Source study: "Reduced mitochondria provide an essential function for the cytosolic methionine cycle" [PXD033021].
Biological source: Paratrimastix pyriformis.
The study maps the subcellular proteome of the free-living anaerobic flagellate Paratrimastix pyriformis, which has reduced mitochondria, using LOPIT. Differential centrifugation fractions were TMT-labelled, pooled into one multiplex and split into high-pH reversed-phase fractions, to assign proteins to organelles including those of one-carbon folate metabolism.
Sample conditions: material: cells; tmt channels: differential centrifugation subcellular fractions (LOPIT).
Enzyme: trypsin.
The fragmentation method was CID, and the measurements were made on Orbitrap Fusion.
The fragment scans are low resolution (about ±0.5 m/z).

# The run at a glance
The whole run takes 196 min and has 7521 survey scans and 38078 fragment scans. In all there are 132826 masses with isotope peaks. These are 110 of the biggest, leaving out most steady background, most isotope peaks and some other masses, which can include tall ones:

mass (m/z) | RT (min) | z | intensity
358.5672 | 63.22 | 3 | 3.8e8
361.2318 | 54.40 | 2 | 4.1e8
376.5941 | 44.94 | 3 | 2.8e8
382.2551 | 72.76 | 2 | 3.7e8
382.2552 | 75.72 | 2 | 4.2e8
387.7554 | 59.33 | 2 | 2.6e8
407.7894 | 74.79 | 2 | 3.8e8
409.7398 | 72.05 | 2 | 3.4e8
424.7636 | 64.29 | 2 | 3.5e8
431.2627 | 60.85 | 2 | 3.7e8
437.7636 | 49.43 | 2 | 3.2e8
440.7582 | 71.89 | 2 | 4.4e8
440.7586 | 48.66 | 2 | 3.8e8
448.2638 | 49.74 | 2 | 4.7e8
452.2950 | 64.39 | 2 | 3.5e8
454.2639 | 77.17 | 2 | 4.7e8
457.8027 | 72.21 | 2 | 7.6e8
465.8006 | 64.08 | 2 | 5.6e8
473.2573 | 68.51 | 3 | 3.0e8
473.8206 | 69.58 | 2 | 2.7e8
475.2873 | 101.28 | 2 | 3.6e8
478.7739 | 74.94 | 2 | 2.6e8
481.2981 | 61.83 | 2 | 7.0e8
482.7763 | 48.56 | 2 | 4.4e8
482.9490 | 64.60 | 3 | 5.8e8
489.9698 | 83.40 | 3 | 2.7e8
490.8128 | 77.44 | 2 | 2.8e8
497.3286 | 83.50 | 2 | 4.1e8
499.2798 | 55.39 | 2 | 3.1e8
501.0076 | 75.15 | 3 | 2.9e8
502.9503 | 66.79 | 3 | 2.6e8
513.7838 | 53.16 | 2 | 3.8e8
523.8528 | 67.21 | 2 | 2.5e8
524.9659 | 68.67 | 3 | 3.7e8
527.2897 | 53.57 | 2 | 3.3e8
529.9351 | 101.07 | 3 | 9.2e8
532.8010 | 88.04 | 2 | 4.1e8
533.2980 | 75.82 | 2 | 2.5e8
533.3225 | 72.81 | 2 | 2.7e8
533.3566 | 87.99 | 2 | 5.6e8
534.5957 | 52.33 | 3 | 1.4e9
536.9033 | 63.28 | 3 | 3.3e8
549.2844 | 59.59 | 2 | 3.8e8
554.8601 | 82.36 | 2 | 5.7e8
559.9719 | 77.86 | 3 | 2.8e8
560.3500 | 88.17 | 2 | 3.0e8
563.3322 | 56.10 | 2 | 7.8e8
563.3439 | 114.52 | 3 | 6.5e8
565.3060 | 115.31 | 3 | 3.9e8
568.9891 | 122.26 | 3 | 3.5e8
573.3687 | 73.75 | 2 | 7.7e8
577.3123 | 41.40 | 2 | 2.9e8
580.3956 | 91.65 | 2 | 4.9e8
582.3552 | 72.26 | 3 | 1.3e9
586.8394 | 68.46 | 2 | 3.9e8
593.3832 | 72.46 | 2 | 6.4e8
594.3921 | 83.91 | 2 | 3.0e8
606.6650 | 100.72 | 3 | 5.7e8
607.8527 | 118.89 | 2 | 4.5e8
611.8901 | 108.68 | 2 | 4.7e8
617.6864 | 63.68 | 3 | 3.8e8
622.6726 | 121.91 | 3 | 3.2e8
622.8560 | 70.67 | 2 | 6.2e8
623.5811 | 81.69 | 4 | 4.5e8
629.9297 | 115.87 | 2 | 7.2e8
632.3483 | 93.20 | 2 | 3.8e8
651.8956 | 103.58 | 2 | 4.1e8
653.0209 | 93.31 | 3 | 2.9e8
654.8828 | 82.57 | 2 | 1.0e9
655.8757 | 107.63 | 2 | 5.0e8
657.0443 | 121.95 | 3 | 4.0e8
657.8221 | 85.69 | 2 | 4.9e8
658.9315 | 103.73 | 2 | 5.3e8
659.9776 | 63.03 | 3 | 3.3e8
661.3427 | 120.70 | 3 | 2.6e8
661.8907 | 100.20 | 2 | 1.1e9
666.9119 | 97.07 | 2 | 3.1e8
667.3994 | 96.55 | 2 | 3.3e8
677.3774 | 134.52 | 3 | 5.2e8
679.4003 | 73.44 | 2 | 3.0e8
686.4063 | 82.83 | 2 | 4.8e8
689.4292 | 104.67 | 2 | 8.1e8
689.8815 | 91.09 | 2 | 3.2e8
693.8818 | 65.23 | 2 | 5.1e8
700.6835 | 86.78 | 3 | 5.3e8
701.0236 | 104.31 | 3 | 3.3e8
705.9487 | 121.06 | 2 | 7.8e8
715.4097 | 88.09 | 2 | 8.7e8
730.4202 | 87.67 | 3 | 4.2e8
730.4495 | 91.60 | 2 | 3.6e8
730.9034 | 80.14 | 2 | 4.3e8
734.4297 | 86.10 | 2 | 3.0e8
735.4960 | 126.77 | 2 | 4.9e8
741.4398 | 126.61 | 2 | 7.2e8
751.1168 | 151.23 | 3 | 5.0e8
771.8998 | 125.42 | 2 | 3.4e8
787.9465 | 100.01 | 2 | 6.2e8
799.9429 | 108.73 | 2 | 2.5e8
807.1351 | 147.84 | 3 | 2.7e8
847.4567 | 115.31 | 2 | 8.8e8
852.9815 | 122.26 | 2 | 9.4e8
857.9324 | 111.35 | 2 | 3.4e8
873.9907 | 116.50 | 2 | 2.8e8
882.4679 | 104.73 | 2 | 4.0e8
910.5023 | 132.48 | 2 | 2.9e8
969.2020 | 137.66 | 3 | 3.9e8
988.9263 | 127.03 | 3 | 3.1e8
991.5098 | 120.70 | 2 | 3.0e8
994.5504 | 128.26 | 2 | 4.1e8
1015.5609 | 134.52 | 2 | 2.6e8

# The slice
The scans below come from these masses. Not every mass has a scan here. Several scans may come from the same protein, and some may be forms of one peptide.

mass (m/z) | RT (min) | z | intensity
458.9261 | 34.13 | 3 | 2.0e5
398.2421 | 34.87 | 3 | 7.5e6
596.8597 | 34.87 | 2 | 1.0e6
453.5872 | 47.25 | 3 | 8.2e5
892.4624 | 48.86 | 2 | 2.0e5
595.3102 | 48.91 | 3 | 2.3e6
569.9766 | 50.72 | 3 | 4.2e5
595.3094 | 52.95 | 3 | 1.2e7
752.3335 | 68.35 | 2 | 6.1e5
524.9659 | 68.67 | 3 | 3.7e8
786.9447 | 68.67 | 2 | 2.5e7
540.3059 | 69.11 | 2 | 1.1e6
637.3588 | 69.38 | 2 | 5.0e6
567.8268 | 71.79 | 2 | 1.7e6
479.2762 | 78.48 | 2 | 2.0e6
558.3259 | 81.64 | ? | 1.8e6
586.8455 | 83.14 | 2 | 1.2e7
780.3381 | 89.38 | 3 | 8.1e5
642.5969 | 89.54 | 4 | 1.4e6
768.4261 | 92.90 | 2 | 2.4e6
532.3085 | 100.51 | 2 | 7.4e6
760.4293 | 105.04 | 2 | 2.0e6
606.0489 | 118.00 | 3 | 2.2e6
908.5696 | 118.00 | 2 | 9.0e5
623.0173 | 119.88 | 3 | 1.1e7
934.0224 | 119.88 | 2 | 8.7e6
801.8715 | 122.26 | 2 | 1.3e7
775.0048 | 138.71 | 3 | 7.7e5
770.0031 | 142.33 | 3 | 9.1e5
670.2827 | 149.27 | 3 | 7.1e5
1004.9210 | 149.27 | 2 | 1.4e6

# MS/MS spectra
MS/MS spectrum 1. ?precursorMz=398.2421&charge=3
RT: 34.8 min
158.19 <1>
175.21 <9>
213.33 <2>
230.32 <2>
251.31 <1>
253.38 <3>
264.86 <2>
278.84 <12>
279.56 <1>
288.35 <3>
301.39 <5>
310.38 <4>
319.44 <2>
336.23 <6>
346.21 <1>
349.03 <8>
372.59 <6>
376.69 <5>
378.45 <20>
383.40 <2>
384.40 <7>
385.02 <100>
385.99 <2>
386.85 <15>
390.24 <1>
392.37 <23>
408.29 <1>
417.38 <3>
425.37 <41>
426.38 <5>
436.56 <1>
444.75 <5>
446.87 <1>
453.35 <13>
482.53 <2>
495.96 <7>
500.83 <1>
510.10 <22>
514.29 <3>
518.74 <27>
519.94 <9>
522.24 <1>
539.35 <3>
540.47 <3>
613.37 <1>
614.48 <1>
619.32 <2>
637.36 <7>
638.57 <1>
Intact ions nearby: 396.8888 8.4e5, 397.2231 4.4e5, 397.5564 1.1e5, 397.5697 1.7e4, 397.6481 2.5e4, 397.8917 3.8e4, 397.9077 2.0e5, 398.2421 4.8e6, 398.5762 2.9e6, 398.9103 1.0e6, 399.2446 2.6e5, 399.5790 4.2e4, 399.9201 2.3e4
Best match: [TMT6plex]-AVRPDHLR - 0.95
Matched peaks: {"175.21": "y1 +R", "288.35": "y2 +L", "425.37": "y3 +H", "540.47": "y4 +D", "637.36": "y5 +P", "319.44": "y5++", "301.39": "b1 +[TMT6plex]-A", "278.84": "b3++ +VR", "385.02": "b5++ +PD", "453.35": "b6++ +H", "510.10": "b7++ +L", "392.37": "parent-H2O+++", "426.38": "y3 isotope"}

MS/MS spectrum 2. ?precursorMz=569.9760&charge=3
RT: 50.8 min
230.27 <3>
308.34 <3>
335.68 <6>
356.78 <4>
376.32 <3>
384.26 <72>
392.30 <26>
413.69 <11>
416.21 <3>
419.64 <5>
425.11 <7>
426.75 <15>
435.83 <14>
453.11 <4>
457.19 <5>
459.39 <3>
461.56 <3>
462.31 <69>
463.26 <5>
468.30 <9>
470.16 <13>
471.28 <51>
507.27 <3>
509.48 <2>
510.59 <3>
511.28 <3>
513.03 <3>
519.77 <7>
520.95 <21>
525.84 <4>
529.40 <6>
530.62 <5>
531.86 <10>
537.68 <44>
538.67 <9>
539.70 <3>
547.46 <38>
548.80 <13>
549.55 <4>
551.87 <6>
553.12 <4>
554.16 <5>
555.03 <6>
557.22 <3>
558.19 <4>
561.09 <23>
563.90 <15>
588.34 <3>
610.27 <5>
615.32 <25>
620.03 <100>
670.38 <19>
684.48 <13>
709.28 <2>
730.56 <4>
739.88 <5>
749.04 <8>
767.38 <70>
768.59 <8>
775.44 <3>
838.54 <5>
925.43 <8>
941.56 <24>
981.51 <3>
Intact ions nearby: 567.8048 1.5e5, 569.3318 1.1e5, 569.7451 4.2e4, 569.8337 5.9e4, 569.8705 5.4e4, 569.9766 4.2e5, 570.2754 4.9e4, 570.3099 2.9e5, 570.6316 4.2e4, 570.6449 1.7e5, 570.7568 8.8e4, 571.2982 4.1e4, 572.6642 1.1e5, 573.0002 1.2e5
Best match: [TMT6plex]-THFPASAPPAQQAR - 0.99
Matched peaks: {"670.38": "y6", "384.26": "y7++ +P", "838.54": "y8 +A", "925.43": "y9 +S", "547.46": "y11++ +PA", "468.30": "b2 +[TMT6plex]-TH", "615.32": "b3 +F", "392.30": "b5++ +PA", "435.83": "b6++ +S", "941.56": "b7 +A", "471.28": "b7++", "519.77": "b8++ +P", "426.75": "b6-H2O++", "462.31": "b7-H2O++", "684.48": "a4", "767.38": "y7 or b13++", "563.90": "parent-H2O+++"}

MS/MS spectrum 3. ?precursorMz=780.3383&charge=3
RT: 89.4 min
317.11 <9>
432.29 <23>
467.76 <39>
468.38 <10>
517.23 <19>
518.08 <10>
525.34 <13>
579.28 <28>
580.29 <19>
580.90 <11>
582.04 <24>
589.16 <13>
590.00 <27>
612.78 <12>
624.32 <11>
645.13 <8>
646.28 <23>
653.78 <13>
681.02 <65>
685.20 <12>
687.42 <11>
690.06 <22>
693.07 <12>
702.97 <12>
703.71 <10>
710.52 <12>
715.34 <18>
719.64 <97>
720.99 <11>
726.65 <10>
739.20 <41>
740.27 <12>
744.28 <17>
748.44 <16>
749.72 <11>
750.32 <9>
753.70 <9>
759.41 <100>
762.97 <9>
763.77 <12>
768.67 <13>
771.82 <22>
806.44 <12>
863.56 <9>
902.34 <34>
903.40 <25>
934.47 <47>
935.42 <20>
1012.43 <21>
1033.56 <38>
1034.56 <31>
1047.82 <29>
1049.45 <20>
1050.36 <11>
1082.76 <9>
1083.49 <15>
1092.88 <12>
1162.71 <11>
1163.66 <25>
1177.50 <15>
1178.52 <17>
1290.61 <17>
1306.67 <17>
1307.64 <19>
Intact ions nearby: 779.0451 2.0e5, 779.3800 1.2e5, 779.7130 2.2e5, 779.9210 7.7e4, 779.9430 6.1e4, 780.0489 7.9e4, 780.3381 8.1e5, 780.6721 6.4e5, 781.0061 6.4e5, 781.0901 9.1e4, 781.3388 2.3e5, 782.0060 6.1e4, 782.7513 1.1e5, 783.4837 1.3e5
Best match: [TMT6plex]-DTSLC[Carbamidomethyl]GAVEQM[Oxidation]YC[Carbamidomethyl]DM[Oxidation]AAR - 0.99
Matched peaks: {"317.11": "y3 +AAR", "579.28": "y5 +DM[Oxidation]", "902.34": "y7 +YC[Carbamidomethyl]", "1049.45": "y8 +M[Oxidation]", "525.34": "y8++", "1177.50": "y9 +Q", "589.16": "y9++", "653.78": "y10++ +E", "806.44": "b5", "863.56": "b6 +G", "934.47": "b7 +A", "467.76": "b7++", "1033.56": "b8 +V", "1162.71": "b9 +E", "582.04": "b9++", "1290.61": "b10 +Q", "719.64": "b11++ +M[Oxidation]", "710.52": "b11-H2O++", "646.28": "b4 or b10++", "739.20": "y6 or y12++", "903.40": "y7 isotope", "935.42": "b7 isotope", "1034.56": "b8 isotope", "1050.36": "y8 isotope"}

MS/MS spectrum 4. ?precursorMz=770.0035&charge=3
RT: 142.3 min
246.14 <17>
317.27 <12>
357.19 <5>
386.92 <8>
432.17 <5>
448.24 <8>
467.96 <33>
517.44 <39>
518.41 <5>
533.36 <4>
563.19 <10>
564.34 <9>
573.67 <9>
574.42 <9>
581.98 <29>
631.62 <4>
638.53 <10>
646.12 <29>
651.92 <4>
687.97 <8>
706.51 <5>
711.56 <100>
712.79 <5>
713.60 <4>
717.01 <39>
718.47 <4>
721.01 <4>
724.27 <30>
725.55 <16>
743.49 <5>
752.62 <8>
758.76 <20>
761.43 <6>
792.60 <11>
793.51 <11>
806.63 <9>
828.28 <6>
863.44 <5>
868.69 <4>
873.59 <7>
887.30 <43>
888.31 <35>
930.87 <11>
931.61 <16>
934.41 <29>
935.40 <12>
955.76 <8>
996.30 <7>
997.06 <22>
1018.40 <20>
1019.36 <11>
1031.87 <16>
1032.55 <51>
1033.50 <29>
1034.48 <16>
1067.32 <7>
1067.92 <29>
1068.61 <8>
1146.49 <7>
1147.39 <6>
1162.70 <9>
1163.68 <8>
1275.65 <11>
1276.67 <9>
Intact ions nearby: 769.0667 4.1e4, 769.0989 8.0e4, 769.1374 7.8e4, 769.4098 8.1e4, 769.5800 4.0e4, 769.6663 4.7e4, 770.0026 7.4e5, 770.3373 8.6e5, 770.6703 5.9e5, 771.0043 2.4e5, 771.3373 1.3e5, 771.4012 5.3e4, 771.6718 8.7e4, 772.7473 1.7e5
Best match: no reliable match

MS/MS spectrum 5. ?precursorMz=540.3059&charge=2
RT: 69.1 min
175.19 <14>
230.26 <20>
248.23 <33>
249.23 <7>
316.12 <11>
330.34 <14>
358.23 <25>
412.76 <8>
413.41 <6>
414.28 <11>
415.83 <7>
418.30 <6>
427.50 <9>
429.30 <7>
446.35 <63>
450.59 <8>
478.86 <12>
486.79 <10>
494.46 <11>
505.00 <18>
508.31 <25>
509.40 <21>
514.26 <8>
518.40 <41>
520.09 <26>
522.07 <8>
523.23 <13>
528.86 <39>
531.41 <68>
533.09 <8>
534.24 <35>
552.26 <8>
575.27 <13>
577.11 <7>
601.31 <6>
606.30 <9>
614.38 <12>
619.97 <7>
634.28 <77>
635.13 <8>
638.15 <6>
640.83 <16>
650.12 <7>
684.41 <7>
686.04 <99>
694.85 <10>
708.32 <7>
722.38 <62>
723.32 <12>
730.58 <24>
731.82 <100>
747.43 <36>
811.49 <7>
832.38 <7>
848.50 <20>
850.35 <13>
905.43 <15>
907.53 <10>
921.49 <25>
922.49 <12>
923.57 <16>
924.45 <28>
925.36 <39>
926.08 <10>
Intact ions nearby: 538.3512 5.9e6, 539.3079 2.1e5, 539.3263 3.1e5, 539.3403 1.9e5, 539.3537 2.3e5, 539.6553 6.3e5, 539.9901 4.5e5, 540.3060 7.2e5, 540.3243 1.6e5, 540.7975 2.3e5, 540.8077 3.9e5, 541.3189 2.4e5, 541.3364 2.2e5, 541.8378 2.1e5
Best match: [TMT6plex]-QFEITGR - 0.99
Matched peaks: {"175.19": "y1 +R", "446.35": "y4 +ITG", "575.27": "y5 +E", "722.38": "y6 +F", "358.23": "b1 +[TMT6plex]-Q", "634.28": "b3 +FE", "747.43": "b4 +I", "848.50": "b5 +T", "905.43": "b6 +G", "316.12": "y3-NH3", "429.30": "y4-NH3", "330.34": "a1", "606.30": "a3", "531.41": "parent-H2O++", "635.13": "b3 isotope", "723.32": "y6 isotope"}

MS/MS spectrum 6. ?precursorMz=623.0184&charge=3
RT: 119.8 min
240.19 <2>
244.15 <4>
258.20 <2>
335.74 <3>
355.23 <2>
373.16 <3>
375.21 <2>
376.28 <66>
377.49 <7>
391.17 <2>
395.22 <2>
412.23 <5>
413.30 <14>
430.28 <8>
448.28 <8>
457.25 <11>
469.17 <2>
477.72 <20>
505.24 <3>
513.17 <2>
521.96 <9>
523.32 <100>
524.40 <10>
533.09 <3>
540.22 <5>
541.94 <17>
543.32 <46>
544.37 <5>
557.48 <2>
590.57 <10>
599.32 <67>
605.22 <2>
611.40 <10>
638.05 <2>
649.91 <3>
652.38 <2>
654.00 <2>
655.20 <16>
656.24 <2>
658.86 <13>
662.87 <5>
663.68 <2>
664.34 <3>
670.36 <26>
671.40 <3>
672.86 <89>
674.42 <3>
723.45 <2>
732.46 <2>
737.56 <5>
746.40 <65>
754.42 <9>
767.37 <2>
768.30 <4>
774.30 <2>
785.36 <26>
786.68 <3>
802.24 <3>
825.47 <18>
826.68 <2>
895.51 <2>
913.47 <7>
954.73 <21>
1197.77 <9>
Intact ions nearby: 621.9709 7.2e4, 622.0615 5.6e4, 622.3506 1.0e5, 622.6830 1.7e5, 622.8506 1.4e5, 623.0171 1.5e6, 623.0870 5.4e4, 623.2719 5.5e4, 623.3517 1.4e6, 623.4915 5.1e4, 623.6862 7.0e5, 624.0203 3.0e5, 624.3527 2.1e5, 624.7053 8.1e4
Best match: [TMT6plex]-TVLPNAEQDFFK[TMT6plex] - 0.99
Matched peaks: {"376.28": "y1 +K[TMT6plex]", "523.32": "y2 +F", "670.36": "y3 +F", "335.74": "y3++", "785.36": "y4 +D", "913.47": "y5 +Q", "457.25": "y5++", "521.96": "y6++ +E", "557.48": "y7++ +A", "662.87": "y9++ +PN", "430.28": "b2 +[TMT6plex]-TV", "543.32": "b3 +L", "754.42": "b5 +PN", "825.47": "b6 +A", "413.30": "b6++", "477.72": "b7++ +E", "541.94": "b8++ +Q", "1197.77": "b9 +D", "599.32": "b9++", "672.86": "b10++ +F", "746.40": "b11++ +F", "505.24": "y2-H2O", "652.38": "y3-H2O", "767.37": "y4-H2O", "412.23": "b2-H2O", "590.57": "b9-H2O++", "524.40": "y2 isotope", "544.37": "b3 isotope", "671.40": "y3 isotope"}

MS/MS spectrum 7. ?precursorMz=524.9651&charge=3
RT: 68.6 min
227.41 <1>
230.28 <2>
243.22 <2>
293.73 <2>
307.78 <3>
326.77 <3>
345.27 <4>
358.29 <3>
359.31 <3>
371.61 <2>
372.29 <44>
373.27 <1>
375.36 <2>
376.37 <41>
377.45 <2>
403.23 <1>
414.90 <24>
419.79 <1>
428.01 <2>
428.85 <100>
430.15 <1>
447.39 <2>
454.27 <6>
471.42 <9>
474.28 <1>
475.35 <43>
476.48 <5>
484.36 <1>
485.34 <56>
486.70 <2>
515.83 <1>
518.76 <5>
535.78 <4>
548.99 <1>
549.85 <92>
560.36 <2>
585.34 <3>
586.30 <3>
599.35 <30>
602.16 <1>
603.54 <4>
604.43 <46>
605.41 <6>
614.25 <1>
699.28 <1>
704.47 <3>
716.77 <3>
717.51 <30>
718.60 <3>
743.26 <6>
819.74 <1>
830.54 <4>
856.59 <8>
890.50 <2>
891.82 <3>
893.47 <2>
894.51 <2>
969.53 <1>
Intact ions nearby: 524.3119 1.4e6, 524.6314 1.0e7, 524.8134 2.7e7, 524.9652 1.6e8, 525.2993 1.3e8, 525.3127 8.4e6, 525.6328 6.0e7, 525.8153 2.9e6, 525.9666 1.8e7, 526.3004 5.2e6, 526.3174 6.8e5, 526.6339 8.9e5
Best match: [TMT6plex]-SHC[Carbamidomethyl]EILEVK[TMT6plex] - 0.99
Matched peaks: {"376.37": "y1 +K[TMT6plex]", "475.35": "y2 +V", "604.43": "y3 +E", "717.51": "y4 +L", "830.54": "y5 +I", "560.36": "y7++ +C[Carbamidomethyl]E", "454.27": "b2 +[TMT6plex]-SH", "307.78": "b3++ +C[Carbamidomethyl]", "743.26": "b4 +E", "372.29": "b4++", "856.59": "b5 +I", "428.85": "b5++", "969.53": "b6 +L", "485.34": "b6++", "549.85": "b7++ +E", "599.35": "b8++ +V", "358.29": "y1-H2O", "471.42": "y6-H2O++", "377.45": "y1 isotope", "476.48": "y2 isotope", "605.41": "y3 isotope", "718.60": "y4 isotope"}

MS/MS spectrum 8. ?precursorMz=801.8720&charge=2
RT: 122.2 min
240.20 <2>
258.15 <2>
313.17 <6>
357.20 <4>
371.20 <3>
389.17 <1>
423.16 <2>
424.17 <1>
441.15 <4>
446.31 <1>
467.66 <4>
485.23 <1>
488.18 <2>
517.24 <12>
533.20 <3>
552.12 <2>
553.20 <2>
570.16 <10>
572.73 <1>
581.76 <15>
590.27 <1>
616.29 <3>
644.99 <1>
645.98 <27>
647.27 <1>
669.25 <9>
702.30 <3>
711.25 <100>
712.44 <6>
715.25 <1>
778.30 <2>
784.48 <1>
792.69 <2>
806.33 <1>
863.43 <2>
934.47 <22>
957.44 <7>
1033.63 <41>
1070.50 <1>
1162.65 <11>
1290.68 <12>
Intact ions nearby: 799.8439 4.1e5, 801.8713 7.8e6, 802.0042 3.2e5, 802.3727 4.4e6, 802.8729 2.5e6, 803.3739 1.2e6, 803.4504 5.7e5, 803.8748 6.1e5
Relative to scan 3, this peptide measures about 736.26 Da lighter. Shared peaks include that scan's b6, b7, b8, b9 and b10. Moved by the same mass: that scan's y8 to 313.17 (y2 here), y9 to 441.15 (y3 here).
Best match: [TMT6plex]-DTSLC[Carbamidomethyl]GAVEQMY - 0.99
Matched peaks: {"313.17": "y2 +MY", "441.15": "y3 +Q", "570.16": "y4 +E", "669.25": "y5 +V", "957.44": "y8 +C[Carbamidomethyl]GA", "446.31": "b2 +[TMT6plex]-DT", "533.20": "b3 +S", "863.43": "b6 +LC[Carbamidomethyl]G", "934.47": "b7 +A", "1033.63": "b8 +V", "1162.65": "b9 +E", "1290.68": "b10 +Q", "423.16": "y3-H2O", "552.12": "y4-H2O", "778.30": "a5"}

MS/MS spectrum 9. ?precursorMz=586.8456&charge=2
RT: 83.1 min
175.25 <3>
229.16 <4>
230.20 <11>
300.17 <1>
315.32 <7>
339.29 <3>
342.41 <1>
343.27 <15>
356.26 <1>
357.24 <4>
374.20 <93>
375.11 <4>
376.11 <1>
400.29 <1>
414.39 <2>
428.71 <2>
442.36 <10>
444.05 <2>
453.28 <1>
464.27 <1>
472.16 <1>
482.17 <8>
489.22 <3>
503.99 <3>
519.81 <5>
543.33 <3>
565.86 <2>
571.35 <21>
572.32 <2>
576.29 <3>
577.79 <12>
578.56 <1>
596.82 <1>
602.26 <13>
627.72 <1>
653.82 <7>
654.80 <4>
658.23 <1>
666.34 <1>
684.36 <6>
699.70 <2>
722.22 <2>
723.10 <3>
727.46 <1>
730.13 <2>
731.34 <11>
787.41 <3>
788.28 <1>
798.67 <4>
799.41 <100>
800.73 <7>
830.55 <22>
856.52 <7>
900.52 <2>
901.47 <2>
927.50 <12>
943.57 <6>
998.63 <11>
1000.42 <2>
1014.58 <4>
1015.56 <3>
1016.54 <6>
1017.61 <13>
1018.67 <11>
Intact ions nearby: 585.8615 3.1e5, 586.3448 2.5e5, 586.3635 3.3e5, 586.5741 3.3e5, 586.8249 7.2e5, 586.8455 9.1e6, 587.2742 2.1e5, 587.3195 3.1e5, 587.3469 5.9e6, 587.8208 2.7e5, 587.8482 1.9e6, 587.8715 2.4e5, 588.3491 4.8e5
Best match: [TMT6plex]-LVEIDGAAR - 0.99
Matched peaks: {"175.25": "y1 +R", "374.20": "y4 +GAA", "489.22": "y5 +D", "602.26": "y6 +I", "731.34": "y7 +E", "830.55": "y8 +V", "343.27": "b1 +[TMT6plex]-L", "442.36": "b2 +V", "571.35": "b3 +E", "684.36": "b4 +I", "799.41": "b5 +D", "856.52": "b6 +G", "927.50": "b7 +A", "998.63": "b8 +A", "229.16": "y2-NH3", "315.32": "a1", "414.39": "a2", "543.33": "a3", "577.79": "parent-H2O++", "375.11": "y4 isotope", "572.32": "b3 isotope"}

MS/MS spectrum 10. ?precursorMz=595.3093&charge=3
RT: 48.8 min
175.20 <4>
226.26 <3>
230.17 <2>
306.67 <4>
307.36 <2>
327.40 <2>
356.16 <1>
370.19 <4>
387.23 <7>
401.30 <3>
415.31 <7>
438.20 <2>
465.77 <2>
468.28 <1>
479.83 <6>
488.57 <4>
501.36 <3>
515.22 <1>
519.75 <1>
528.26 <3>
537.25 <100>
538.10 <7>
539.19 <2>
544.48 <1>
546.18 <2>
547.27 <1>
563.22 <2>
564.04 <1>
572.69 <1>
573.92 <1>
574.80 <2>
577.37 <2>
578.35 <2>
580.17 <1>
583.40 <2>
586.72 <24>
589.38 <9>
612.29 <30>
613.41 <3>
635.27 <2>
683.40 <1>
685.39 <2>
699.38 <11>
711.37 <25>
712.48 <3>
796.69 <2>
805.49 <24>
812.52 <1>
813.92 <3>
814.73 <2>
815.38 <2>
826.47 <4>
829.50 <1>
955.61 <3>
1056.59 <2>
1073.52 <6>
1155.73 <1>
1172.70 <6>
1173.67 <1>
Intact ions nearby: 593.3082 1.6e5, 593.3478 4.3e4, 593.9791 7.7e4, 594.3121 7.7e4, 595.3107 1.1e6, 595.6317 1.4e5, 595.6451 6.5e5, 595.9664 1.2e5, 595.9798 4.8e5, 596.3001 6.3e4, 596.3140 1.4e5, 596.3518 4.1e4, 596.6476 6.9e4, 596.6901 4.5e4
Best match: [TMT6plex]-RVAGSEEDVPQPDR - 0.99
Matched peaks: {"175.20": "y1 +R", "387.23": "y3 +PD", "612.29": "y5 +PQ", "306.67": "y5++", "711.37": "y6 +V", "826.47": "y7 +D", "955.61": "y8 +E", "415.31": "b6++", "479.83": "b7++ +E", "1073.52": "b8 +D", "537.25": "b8++", "1172.70": "b9 +V", "635.27": "b10++ +P", "699.38": "b11++ +Q", "805.49": "b13++ +PD", "370.19": "y3-NH3", "577.37": "y10-H2O++", "586.72": "b9++ or y10++", "589.38": "parent-H2O+++", "712.48": "y6 isotope", "1173.67": "b9 isotope"}

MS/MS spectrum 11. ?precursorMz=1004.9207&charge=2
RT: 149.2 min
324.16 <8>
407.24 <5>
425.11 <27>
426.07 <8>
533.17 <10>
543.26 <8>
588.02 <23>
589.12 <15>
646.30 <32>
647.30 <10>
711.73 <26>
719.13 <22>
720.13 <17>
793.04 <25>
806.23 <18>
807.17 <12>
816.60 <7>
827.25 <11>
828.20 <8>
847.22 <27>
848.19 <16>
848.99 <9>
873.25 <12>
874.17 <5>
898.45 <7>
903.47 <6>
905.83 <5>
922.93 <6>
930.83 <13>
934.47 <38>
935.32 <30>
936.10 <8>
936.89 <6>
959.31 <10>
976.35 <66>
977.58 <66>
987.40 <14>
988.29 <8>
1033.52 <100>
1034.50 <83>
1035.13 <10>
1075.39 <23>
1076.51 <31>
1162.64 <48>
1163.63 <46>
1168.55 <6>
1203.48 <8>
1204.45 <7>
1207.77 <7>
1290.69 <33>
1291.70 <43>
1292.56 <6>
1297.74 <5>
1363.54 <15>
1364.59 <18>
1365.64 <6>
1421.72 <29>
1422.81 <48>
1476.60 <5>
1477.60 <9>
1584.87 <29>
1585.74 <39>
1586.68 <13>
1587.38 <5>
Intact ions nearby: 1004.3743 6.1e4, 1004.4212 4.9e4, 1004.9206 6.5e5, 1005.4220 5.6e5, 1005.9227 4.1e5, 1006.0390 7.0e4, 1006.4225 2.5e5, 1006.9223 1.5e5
Compared with scan 8, this peptide measures about 406.10 Da heavier. Shared peaks include that scan's b3, b7, b8, b9 and b10. Moved by the same mass: that scan's y2 to 719.13 (y5 here), y3 to 847.22 (y6 here), y4 to 976.35 (y7 here), y5 to 1075.39 (y8 here), y8 to 1363.54 (y11 here).
Best match: [TMT6plex]-DTSLC[Carbamidomethyl]GAVEQMYC[Carbamidomethyl]DM - 0.99
Matched peaks: {"425.11": "y3 +C[Carbamidomethyl]DM", "588.02": "y4 +Y", "719.13": "y5 +M", "847.22": "y6 +Q", "976.35": "y7 +E", "1075.39": "y8 +V", "1203.48": "y10 +GA", "1363.54": "y11 +C[Carbamidomethyl]", "1476.60": "y12 +L", "533.17": "b3 +[TMT6plex]-DTS", "646.30": "b4 +L", "806.23": "b5 +C[Carbamidomethyl]", "934.47": "b7 +GA", "1033.52": "b8 +V", "1162.64": "b9 +E", "1290.69": "b10 +Q", "1421.72": "b11 +M", "1584.87": "b12 +Y", "407.24": "y3-H2O", "959.31": "y7-NH3", "426.07": "y3 isotope", "647.30": "b4 isotope", "848.19": "y6 isotope", "1034.50": "b8 isotope", "1204.45": "y10 isotope"}

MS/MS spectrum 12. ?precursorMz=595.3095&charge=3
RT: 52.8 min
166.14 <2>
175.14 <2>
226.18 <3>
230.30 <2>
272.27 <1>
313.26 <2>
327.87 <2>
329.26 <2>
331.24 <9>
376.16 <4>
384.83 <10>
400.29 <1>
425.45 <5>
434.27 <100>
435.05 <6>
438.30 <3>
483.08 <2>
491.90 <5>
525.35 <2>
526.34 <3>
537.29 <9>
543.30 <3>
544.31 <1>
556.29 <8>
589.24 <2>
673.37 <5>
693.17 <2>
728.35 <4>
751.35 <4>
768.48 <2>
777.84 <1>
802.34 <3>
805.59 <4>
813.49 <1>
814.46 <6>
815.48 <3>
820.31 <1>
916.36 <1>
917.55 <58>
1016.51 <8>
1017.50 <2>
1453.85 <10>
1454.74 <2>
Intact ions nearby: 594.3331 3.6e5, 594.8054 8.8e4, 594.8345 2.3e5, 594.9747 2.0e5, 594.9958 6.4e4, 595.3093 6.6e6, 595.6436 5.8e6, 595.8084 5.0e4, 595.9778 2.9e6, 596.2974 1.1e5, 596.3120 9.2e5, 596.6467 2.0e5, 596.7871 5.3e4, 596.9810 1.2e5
Best match: [TMT6plex]-VAGSEEDVPQPDRR - 0.99
Matched peaks: {"175.14": "y1 +R", "331.24": "y2 +R", "543.30": "y4 +PD", "768.48": "y6 +PQ", "384.83": "y6++", "434.27": "y7++ +V", "491.90": "y8++ +D", "556.29": "y9++ +E", "693.17": "y12++ +GSE", "728.35": "y13++ +A", "329.26": "b1 +[TMT6plex]-V", "400.29": "b2 +A", "673.37": "b5 +GSE", "802.34": "b6 +E", "917.55": "b7 +D", "1016.51": "b8 +V", "1453.85": "b12", "805.59": "b13++ +R", "313.26": "y2-H2O", "751.35": "y6-NH3", "425.45": "y7-H2O++", "1017.50": "b8 isotope", "1454.74": "b12 isotope"}

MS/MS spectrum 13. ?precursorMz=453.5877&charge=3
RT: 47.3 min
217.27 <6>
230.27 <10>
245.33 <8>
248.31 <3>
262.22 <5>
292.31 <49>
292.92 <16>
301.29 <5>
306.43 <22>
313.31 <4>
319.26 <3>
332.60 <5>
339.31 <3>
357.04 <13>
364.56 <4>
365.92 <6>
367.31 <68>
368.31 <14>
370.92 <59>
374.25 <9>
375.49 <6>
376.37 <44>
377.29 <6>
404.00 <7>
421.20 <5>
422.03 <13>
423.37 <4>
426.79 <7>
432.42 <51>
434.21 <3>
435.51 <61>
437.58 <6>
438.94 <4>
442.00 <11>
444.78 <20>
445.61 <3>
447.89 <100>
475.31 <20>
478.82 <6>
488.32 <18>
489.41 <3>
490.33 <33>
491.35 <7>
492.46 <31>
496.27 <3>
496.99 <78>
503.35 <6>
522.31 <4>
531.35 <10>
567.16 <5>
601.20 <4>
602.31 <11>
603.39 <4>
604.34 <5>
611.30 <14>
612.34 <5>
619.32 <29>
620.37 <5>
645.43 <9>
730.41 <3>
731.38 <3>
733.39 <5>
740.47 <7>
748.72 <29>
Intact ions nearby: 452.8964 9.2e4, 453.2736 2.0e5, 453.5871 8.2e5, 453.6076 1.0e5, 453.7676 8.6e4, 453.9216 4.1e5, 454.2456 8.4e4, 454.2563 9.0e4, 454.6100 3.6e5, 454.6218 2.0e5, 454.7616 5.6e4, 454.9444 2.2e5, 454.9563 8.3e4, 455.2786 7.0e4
Best match: [TMT6plex]-HPFEENK[TMT6plex] - 0.99
Matched peaks: {"376.37": "y1 +K[TMT6plex]", "490.33": "y2 +N", "619.32": "y3 +E", "496.99": "y6++ +PFE", "367.31": "b1 +[TMT6plex]-H", "611.30": "b3 +PF", "306.43": "b3++", "740.47": "b4 +E", "370.92": "b4++", "435.51": "b5++ +E", "492.46": "b6++ +N", "602.31": "y3-NH3", "339.31": "a1", "447.89": "parent-H2O+++", "368.31": "b1 isotope", "377.29": "y1 isotope", "491.35": "y2 isotope", "603.39": "y3-NH3 isotope", "612.34": "b3 isotope", "620.37": "y3 isotope"}

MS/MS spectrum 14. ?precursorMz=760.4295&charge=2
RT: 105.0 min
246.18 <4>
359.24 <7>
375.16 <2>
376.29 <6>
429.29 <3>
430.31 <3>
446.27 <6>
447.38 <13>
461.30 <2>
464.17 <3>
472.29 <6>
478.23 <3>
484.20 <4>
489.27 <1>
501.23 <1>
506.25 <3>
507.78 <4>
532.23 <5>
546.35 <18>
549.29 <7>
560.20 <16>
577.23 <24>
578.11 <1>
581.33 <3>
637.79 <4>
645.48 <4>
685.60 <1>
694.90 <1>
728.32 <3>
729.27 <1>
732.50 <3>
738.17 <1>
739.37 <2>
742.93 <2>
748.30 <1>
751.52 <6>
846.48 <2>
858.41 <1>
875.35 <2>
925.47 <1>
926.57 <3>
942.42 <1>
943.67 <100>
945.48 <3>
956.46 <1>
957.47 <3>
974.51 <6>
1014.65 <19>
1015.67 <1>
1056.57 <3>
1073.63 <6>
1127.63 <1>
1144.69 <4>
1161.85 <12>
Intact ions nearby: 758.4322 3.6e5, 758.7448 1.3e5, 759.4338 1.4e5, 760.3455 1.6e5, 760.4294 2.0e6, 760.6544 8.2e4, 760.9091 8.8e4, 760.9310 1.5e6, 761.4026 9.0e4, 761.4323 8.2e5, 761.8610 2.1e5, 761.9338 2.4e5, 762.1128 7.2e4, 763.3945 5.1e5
Best match: MNIFAPNSVVAK[TMT6plex] - 0.99
Matched peaks: {"376.29": "y1 +K[TMT6plex]", "447.38": "y2 +A", "546.35": "y3 +V", "645.48": "y4 +V", "732.50": "y5 +S", "846.48": "y6 +N", "943.67": "y7 +P", "472.29": "y7++", "1014.65": "y8 +A", "507.78": "y8++", "1161.85": "y9 +F", "581.33": "y9++", "246.18": "b2 +MN", "359.24": "b3 +I", "506.25": "b4 +F", "577.23": "b5 +A", "974.51": "b9", "1073.63": "b10 +V", "429.29": "y2-H2O", "926.57": "y7-NH3", "489.27": "b4-NH3", "560.20": "b5-NH3", "957.47": "b9-NH3", "1056.57": "b10-NH3", "478.23": "a4", "549.29": "a5", "751.52": "parent-H2O++", "578.11": "b5 isotope", "1015.67": "y8 isotope"}

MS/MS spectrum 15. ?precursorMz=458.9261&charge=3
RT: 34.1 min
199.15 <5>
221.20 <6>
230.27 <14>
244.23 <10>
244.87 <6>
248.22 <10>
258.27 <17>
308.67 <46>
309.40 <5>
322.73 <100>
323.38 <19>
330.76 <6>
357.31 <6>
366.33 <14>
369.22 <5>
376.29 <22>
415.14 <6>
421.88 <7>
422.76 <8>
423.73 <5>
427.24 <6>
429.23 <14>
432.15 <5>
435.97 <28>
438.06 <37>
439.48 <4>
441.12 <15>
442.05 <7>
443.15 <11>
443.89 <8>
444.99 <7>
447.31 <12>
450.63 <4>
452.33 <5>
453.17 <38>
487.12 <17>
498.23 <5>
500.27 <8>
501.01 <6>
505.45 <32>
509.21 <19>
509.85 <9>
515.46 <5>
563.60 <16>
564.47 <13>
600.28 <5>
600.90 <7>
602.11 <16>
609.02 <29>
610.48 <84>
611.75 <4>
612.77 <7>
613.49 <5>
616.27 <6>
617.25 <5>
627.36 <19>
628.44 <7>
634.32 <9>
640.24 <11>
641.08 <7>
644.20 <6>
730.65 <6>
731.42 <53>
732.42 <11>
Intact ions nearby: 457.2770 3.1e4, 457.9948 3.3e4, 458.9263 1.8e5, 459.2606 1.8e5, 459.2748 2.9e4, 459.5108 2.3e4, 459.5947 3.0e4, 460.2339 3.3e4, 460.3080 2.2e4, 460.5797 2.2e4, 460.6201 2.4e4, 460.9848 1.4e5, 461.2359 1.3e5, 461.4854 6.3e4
Best match: [TMT6plex]-REEPEEK[TMT6plex] - 0.80; else anything else - 0.20
Matched peaks: {"376.29": "y1 +K[TMT6plex]", "505.45": "y2 +E", "634.32": "y3 +E", "731.42": "y4 +P", "366.33": "y4++", "515.46": "b2 +[TMT6plex]-RE", "258.27": "b2++", "322.73": "b3++ +E", "435.97": "b5++ +PE", "500.27": "b6++ +E", "627.36": "b3-NH3", "453.17": "parent-H2O+++", "628.44": "b3-NH3 isotope", "732.42": "y4 isotope"}

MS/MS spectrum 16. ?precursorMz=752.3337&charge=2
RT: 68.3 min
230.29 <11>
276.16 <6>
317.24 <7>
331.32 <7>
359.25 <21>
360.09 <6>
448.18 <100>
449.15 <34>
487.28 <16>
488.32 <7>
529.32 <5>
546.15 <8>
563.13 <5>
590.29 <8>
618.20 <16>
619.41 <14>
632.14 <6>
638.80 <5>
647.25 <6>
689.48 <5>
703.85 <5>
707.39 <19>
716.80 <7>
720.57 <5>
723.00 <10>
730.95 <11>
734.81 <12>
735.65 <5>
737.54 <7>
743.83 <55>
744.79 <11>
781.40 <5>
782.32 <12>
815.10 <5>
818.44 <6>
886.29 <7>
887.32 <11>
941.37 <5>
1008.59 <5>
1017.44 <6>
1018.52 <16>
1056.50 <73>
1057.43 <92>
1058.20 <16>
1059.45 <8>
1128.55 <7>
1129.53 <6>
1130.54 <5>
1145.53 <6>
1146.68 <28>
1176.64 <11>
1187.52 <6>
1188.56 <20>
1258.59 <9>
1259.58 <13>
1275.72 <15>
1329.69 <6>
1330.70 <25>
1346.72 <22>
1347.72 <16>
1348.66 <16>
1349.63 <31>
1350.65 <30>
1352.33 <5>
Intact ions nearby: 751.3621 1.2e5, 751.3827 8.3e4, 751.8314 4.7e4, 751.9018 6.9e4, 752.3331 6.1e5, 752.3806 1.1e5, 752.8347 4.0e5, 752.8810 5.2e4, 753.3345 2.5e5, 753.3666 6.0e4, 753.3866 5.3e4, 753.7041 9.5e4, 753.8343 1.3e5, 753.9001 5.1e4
Best match: [TMT6plex]-EQMYC[Carbamidomethyl]DMAAR - 0.99
Matched peaks: {"317.24": "y3 +AAR", "448.18": "y4 +M", "563.13": "y5 +D", "723.00": "y6 +C[Carbamidomethyl]", "886.29": "y7 +Y", "1017.44": "y8 +M", "1145.53": "y9 +Q", "359.25": "b1 +[TMT6plex]-E", "487.28": "b2 +Q", "618.20": "b3 +M", "781.40": "b4 +Y", "941.37": "b5 +C[Carbamidomethyl]", "1056.50": "b6 +D", "1187.52": "b7 +M", "1258.59": "b8 +A", "1329.69": "b9 +A", "546.15": "y5-NH3", "1128.55": "y9-NH3", "331.32": "a1", "590.29": "a3", "360.09": "b1 isotope", "449.15": "y4 isotope", "488.32": "b2 isotope", "1129.53": "y9-NH3 isotope"}

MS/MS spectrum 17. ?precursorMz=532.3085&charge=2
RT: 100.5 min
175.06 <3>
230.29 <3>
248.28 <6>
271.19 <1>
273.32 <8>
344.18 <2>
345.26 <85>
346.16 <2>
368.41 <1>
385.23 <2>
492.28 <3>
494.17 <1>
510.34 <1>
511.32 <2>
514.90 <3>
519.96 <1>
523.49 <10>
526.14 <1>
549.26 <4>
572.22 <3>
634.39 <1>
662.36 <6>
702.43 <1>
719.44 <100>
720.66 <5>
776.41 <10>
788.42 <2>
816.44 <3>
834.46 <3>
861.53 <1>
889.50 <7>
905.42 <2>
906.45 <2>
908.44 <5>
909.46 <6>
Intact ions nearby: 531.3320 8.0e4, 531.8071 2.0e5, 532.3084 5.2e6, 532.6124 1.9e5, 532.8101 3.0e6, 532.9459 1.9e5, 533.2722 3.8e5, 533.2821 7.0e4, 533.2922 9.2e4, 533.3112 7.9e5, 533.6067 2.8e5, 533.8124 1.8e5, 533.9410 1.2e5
Best match: [TMT6plex]-N[Deamidated]FGINLR - 0.99
Matched peaks: {"175.06": "y1 +R", "572.22": "y5", "719.44": "y6 +F", "345.26": "b1 +[TMT6plex]-N[Deamidated]", "492.28": "b2 +F", "549.26": "b3 +G", "662.36": "b4 +I", "776.41": "b5 +N", "889.50": "b6 +L", "523.49": "parent-H2O++"}

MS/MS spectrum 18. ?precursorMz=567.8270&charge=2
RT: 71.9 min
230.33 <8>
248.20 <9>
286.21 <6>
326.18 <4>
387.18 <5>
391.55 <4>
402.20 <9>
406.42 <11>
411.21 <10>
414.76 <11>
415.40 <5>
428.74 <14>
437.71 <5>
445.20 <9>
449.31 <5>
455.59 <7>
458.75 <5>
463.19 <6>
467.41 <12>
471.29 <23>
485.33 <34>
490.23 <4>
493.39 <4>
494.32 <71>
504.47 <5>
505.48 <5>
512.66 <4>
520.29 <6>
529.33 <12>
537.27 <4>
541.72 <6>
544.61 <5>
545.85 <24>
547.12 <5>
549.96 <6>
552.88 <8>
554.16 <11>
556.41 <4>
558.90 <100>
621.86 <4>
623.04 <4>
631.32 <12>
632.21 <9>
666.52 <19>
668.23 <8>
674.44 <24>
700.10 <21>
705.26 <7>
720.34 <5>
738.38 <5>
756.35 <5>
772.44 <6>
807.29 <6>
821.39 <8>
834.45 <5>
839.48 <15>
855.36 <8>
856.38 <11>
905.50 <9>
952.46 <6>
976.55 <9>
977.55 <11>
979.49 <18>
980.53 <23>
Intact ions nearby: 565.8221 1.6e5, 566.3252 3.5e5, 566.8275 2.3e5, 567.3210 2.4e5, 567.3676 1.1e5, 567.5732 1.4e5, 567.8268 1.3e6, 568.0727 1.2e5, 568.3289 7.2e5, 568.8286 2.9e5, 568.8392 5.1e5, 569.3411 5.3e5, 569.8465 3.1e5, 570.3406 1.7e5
Best match: [TMT6plex]-ANRPSTLF - 0.65; else anything else - 0.35
Matched peaks: {"467.41": "y4", "720.34": "y6 +RP", "834.45": "y7 +N", "668.23": "b4", "856.38": "b6 +ST", "428.74": "b6++", "485.33": "b7++ +L", "449.31": "y4-H2O", "554.16": "b3-NH3", "738.38": "b5-NH3", "839.48": "b6-NH3", "952.46": "b7-NH3", "387.18": "a2", "558.90": "parent-H2O++"}

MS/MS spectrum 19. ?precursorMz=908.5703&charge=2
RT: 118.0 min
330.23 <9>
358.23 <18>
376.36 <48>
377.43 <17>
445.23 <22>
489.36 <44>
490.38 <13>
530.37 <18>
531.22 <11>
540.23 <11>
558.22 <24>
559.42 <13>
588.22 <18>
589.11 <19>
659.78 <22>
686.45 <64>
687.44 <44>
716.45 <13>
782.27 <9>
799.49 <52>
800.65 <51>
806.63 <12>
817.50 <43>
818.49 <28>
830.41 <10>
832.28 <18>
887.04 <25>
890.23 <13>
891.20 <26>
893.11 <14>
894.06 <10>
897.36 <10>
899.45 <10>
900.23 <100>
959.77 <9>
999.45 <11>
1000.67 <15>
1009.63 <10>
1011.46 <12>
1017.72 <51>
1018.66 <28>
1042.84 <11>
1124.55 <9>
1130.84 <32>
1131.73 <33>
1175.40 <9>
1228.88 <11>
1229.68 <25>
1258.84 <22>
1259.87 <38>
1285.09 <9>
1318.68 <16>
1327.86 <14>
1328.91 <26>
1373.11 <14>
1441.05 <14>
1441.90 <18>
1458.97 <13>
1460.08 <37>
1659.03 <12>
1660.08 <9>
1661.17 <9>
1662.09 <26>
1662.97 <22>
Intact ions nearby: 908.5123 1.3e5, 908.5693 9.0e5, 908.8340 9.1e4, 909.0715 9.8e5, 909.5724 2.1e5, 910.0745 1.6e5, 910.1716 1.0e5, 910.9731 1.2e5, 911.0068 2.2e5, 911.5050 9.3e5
Best match: [TMT6plex]-QSIQILSTQVLK[TMT6plex] - 0.99
Matched peaks: {"376.36": "y1 +K[TMT6plex]", "489.36": "y2 +L", "588.22": "y3 +V", "716.45": "y4 +Q", "817.50": "y5 +T", "1017.72": "y7 +LS", "1130.84": "y8 +I", "1258.84": "y9 +Q", "1458.97": "y11 +SI", "358.23": "b1 +[TMT6plex]-Q", "445.23": "b2 +S", "558.22": "b3 +I", "686.45": "b4 +Q", "799.49": "b5 +I", "999.45": "b7 +LS", "1228.88": "b9 +TQ", "1327.86": "b10 +V", "1000.67": "y7-NH3", "1441.90": "y11-NH3", "540.23": "b3-H2O", "330.23": "a1", "530.37": "a3", "1441.05": "b11 or y11-H2O", "899.45": "parent-H2O++", "377.43": "y1 isotope", "490.38": "y2 isotope", "818.49": "y5 isotope", "1018.66": "y7 isotope"}

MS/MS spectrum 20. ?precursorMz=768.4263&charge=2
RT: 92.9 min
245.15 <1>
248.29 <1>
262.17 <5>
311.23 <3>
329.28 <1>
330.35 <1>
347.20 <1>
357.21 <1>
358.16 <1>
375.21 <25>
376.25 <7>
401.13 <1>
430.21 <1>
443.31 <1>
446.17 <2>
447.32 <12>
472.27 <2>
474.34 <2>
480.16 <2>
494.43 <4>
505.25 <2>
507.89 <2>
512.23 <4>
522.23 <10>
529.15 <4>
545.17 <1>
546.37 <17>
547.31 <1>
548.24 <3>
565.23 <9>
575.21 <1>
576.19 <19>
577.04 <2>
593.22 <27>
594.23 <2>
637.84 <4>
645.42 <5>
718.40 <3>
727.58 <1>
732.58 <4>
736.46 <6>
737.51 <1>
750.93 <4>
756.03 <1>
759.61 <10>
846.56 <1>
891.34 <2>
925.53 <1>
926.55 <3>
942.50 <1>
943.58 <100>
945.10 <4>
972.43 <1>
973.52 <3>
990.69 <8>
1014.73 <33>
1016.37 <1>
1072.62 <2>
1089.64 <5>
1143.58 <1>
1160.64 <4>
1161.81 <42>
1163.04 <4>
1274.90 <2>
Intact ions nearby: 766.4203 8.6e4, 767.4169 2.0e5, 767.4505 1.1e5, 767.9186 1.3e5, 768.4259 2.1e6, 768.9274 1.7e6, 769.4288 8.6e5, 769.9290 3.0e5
Compared with scan 14, the neutral mass is about 15.99 Da heavier. The peaks in common include that scan's y2, y3, y4, y5, y7, y7++, y8 and y9. Moved by the same mass: scan 14's b2 to 262.17, b3 to 375.21, b4 to 522.23, b5 to 593.22, b9 to 990.69.
Best match: M[Oxidation]NIFAPNSVVAK[TMT6plex] - 0.99
Matched peaks: {"447.32": "y2 +AK[TMT6plex]", "546.37": "y3 +V", "645.42": "y4 +V", "732.58": "y5 +S", "943.58": "y7 +PN", "472.27": "y7++", "1014.73": "y8 +A", "1161.81": "y9 +F", "637.84": "y10++ +I", "262.17": "b2 +M[Oxidation]N", "375.21": "b3 +I", "522.23": "b4 +F", "593.22": "b5 +A", "990.69": "b9", "1089.64": "b10 +V", "1160.64": "b11 +A", "926.55": "y7-NH3", "576.19": "b5-NH3", "973.52": "b9-NH3", "1072.62": "b10-NH3", "565.23": "a5", "759.61": "parent-H2O++", "547.31": "y3 isotope", "577.04": "b5-NH3 isotope", "594.23": "b5 isotope"}

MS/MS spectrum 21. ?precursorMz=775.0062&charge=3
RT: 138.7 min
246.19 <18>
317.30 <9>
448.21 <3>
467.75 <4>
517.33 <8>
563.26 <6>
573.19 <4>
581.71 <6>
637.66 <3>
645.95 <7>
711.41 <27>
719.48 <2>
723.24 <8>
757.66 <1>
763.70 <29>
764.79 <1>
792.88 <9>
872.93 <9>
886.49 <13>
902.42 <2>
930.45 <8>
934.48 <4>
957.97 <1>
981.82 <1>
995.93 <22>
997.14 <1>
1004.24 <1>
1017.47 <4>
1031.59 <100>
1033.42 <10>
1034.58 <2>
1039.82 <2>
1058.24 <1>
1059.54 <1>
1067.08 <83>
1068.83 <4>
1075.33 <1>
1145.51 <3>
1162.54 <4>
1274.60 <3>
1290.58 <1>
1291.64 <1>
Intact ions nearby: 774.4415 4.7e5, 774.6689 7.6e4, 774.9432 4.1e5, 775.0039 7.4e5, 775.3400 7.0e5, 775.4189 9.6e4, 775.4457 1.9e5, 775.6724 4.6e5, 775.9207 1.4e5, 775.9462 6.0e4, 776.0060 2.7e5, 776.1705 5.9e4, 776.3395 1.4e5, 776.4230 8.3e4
Compared with scan 3, this peptide measures about 16.00 Da lighter. Shared peaks include scan 3's b7, b7++, b9 and y3. Moved by the same mass: that scan's y5 to 563.26, y7 to 886.49, y8 to 1033.42.
Best match: [TMT6plex]-DTSLC[Carbamidomethyl]GAVEQM[Oxidation]YC[Carbamidomethyl]DMAAR - 0.90; else [TMT6plex]-DTSLC[Carbamidomethyl]GAVEQMYC[Carbamidomethyl]DM[Oxidation]AAR - 0.10
Matched peaks, assuming the first: {"246.19": "y2 +AR", "317.30": "y3 +A", "448.21": "y4 +M", "563.26": "y5 +D", "723.24": "y6 +C[Carbamidomethyl]", "886.49": "y7 +Y", "1033.42": "y8 +M[Oxidation]", "934.48": "b7", "467.75": "b7++", "1162.54": "b9 +VE", "930.45": "y16-H2O++", "1034.58": "y8 isotope"}

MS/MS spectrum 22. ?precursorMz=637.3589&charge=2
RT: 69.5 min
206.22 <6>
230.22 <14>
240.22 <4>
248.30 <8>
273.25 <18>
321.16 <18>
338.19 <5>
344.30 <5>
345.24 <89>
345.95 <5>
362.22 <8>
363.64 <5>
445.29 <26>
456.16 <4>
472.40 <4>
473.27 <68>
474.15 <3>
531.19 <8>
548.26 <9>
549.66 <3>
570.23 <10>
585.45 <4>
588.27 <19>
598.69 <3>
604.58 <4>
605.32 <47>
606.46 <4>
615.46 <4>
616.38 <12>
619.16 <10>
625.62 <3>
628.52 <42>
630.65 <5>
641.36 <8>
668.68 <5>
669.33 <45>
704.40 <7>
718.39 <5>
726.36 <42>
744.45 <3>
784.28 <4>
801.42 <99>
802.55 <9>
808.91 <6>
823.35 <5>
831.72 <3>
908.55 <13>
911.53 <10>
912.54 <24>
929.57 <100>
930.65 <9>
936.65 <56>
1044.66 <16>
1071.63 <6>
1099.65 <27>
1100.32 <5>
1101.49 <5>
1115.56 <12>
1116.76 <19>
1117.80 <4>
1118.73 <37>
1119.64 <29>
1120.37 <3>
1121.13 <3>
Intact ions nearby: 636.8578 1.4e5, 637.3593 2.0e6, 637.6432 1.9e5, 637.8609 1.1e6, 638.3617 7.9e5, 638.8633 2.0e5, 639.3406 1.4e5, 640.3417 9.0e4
Best match: [TMT6plex]-DQPVGPIYR - 0.99
Matched peaks: {"338.19": "y2 +YR", "548.26": "y4 +PI", "605.32": "y5 +G", "704.40": "y6 +V", "801.42": "y7 +P", "929.57": "y8 +Q", "345.24": "b1 +[TMT6plex]-D", "473.27": "b2 +Q", "570.23": "b3 +P", "669.33": "b4 +V", "726.36": "b5 +G", "823.35": "b6 +P", "936.65": "b7 +I", "1099.65": "b8 +Y", "321.16": "y2-NH3", "588.27": "y5-NH3", "911.53": "y8-H2O", "912.54": "y8-NH3", "456.16": "b2-NH3", "445.29": "a2", "641.36": "a4", "908.55": "a7", "1071.63": "a8", "628.52": "parent-H2O++", "474.15": "b2 isotope", "606.46": "y5 isotope", "802.55": "y7 isotope", "930.65": "y8 isotope"}

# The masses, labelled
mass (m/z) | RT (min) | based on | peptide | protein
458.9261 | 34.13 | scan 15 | [TMT6plex]-REEPEEK[TMT6plex] (uncertain) | 26S proteasome non-ATPase regulatory subunit 3 (A0ABQ8UKQ9), if the peptide is right
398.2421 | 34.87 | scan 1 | [TMT6plex]-AVRPDHLR | Nicotinate phosphoribosyltransferase (A0ABQ8UV92)
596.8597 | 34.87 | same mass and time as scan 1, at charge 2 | [TMT6plex]-AVRPDHLR | Nicotinate phosphoribosyltransferase (A0ABQ8UV92)
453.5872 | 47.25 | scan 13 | [TMT6plex]-HPFEENK[TMT6plex] | Nicotinate phosphoribosyltransferase (A0ABQ8UV92)
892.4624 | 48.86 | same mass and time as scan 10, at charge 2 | [TMT6plex]-RVAGSEEDVPQPDR | Nicotinate phosphoribosyltransferase (A0ABQ8UV92)
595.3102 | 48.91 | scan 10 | [TMT6plex]-RVAGSEEDVPQPDR | Nicotinate phosphoribosyltransferase (A0ABQ8UV92)
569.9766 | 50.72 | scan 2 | [TMT6plex]-THFPASAPPAQQAR | 26S proteasome non-ATPase regulatory subunit 3 (A0ABQ8UKQ9)
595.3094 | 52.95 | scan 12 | [TMT6plex]-VAGSEEDVPQPDRR | Nicotinate phosphoribosyltransferase (A0ABQ8UV92)
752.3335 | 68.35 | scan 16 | [TMT6plex]-EQMYC[Carbamidomethyl]DMAAR | 60S ribosomal protein L18a (A0ABQ8UL49)
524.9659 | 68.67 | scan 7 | [TMT6plex]-SHC[Carbamidomethyl]EILEVK[TMT6plex] | 60S ribosomal protein L18a (A0ABQ8UL49)
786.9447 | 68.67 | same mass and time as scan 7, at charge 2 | [TMT6plex]-SHC[Carbamidomethyl]EILEVK[TMT6plex] | 60S ribosomal protein L18a (A0ABQ8UL49)
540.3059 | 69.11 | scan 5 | [TMT6plex]-QFEITGR | 60S ribosomal protein L18a (A0ABQ8UL49)
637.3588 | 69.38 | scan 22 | [TMT6plex]-DQPVGPIYR | 60S ribosomal protein L18a (A0ABQ8UL49)
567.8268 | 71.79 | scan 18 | [TMT6plex]-ANRPSTLF (uncertain) | 60S ribosomal protein L18a (A0ABQ8UL49), if the peptide is right
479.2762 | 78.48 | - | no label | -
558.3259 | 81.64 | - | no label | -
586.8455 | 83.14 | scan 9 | [TMT6plex]-LVEIDGAAR | Nicotinate phosphoribosyltransferase (A0ABQ8UV92)
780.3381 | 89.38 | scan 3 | [TMT6plex]-DTSLC[Carbamidomethyl]GAVEQM[Oxidation]YC[Carbamidomethyl]DM[Oxidation]AAR | 60S ribosomal protein L18a (A0ABQ8UL49)
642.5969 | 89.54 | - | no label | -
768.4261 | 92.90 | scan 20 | M[Oxidation]NIFAPNSVVAK[TMT6plex] | 60S ribosomal protein L18a (A0ABQ8UL49)
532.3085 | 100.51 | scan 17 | [TMT6plex]-N[Deamidated]FGINLR | 60S ribosomal protein L18a (A0ABQ8UL49)
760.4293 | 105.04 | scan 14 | MNIFAPNSVVAK[TMT6plex] | 60S ribosomal protein L18a (A0ABQ8UL49)
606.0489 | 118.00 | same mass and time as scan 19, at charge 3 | [TMT6plex]-QSIQILSTQVLK[TMT6plex] | 60S ribosomal protein L18a (A0ABQ8UL49)
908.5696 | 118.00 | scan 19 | [TMT6plex]-QSIQILSTQVLK[TMT6plex] | 60S ribosomal protein L18a (A0ABQ8UL49)
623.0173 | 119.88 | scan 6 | [TMT6plex]-TVLPNAEQDFFK[TMT6plex] | Nicotinate phosphoribosyltransferase (A0ABQ8UV92)
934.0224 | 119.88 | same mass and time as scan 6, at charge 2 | [TMT6plex]-TVLPNAEQDFFK[TMT6plex] | Nicotinate phosphoribosyltransferase (A0ABQ8UV92)
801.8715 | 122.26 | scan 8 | [TMT6plex]-DTSLC[Carbamidomethyl]GAVEQMY | 60S ribosomal protein L18a (A0ABQ8UL49)
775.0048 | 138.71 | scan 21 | [TMT6plex]-DTSLC[Carbamidomethyl]GAVEQM[Oxidation]YC[Carbamidomethyl]DMAAR (site uncertain) | 60S ribosomal protein L18a (A0ABQ8UL49)
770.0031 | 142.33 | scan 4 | no label | -
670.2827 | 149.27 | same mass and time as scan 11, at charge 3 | [TMT6plex]-DTSLC[Carbamidomethyl]GAVEQMYC[Carbamidomethyl]DM | 60S ribosomal protein L18a (A0ABQ8UL49)
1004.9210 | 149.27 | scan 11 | [TMT6plex]-DTSLC[Carbamidomethyl]GAVEQMYC[Carbamidomethyl]DM | 60S ribosomal protein L18a (A0ABQ8UL49)

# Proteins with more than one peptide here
- Scans 1, 6, 9, 10, 12 and 13: 6 peptides of Nicotinate phosphoribosyltransferase (PAPYR_260, A0ABQ8UV92). These scans cover residues 82-93, 390-398, 433-447, 452-458 and 499-506 of its 539 residues.
- Scans 3, 5, 7, 8, 11, 14, 16, 17, 19, 20, 21 and 22: 10 peptides of 60S ribosomal protein L18a (PAPYR_6973, A0ABQ8UL49). These scans cover residues 4-10, 16-36, 52-60, 72-78, 94-111 and 117-128 of its 174 residues. Scan 18 may belong here too.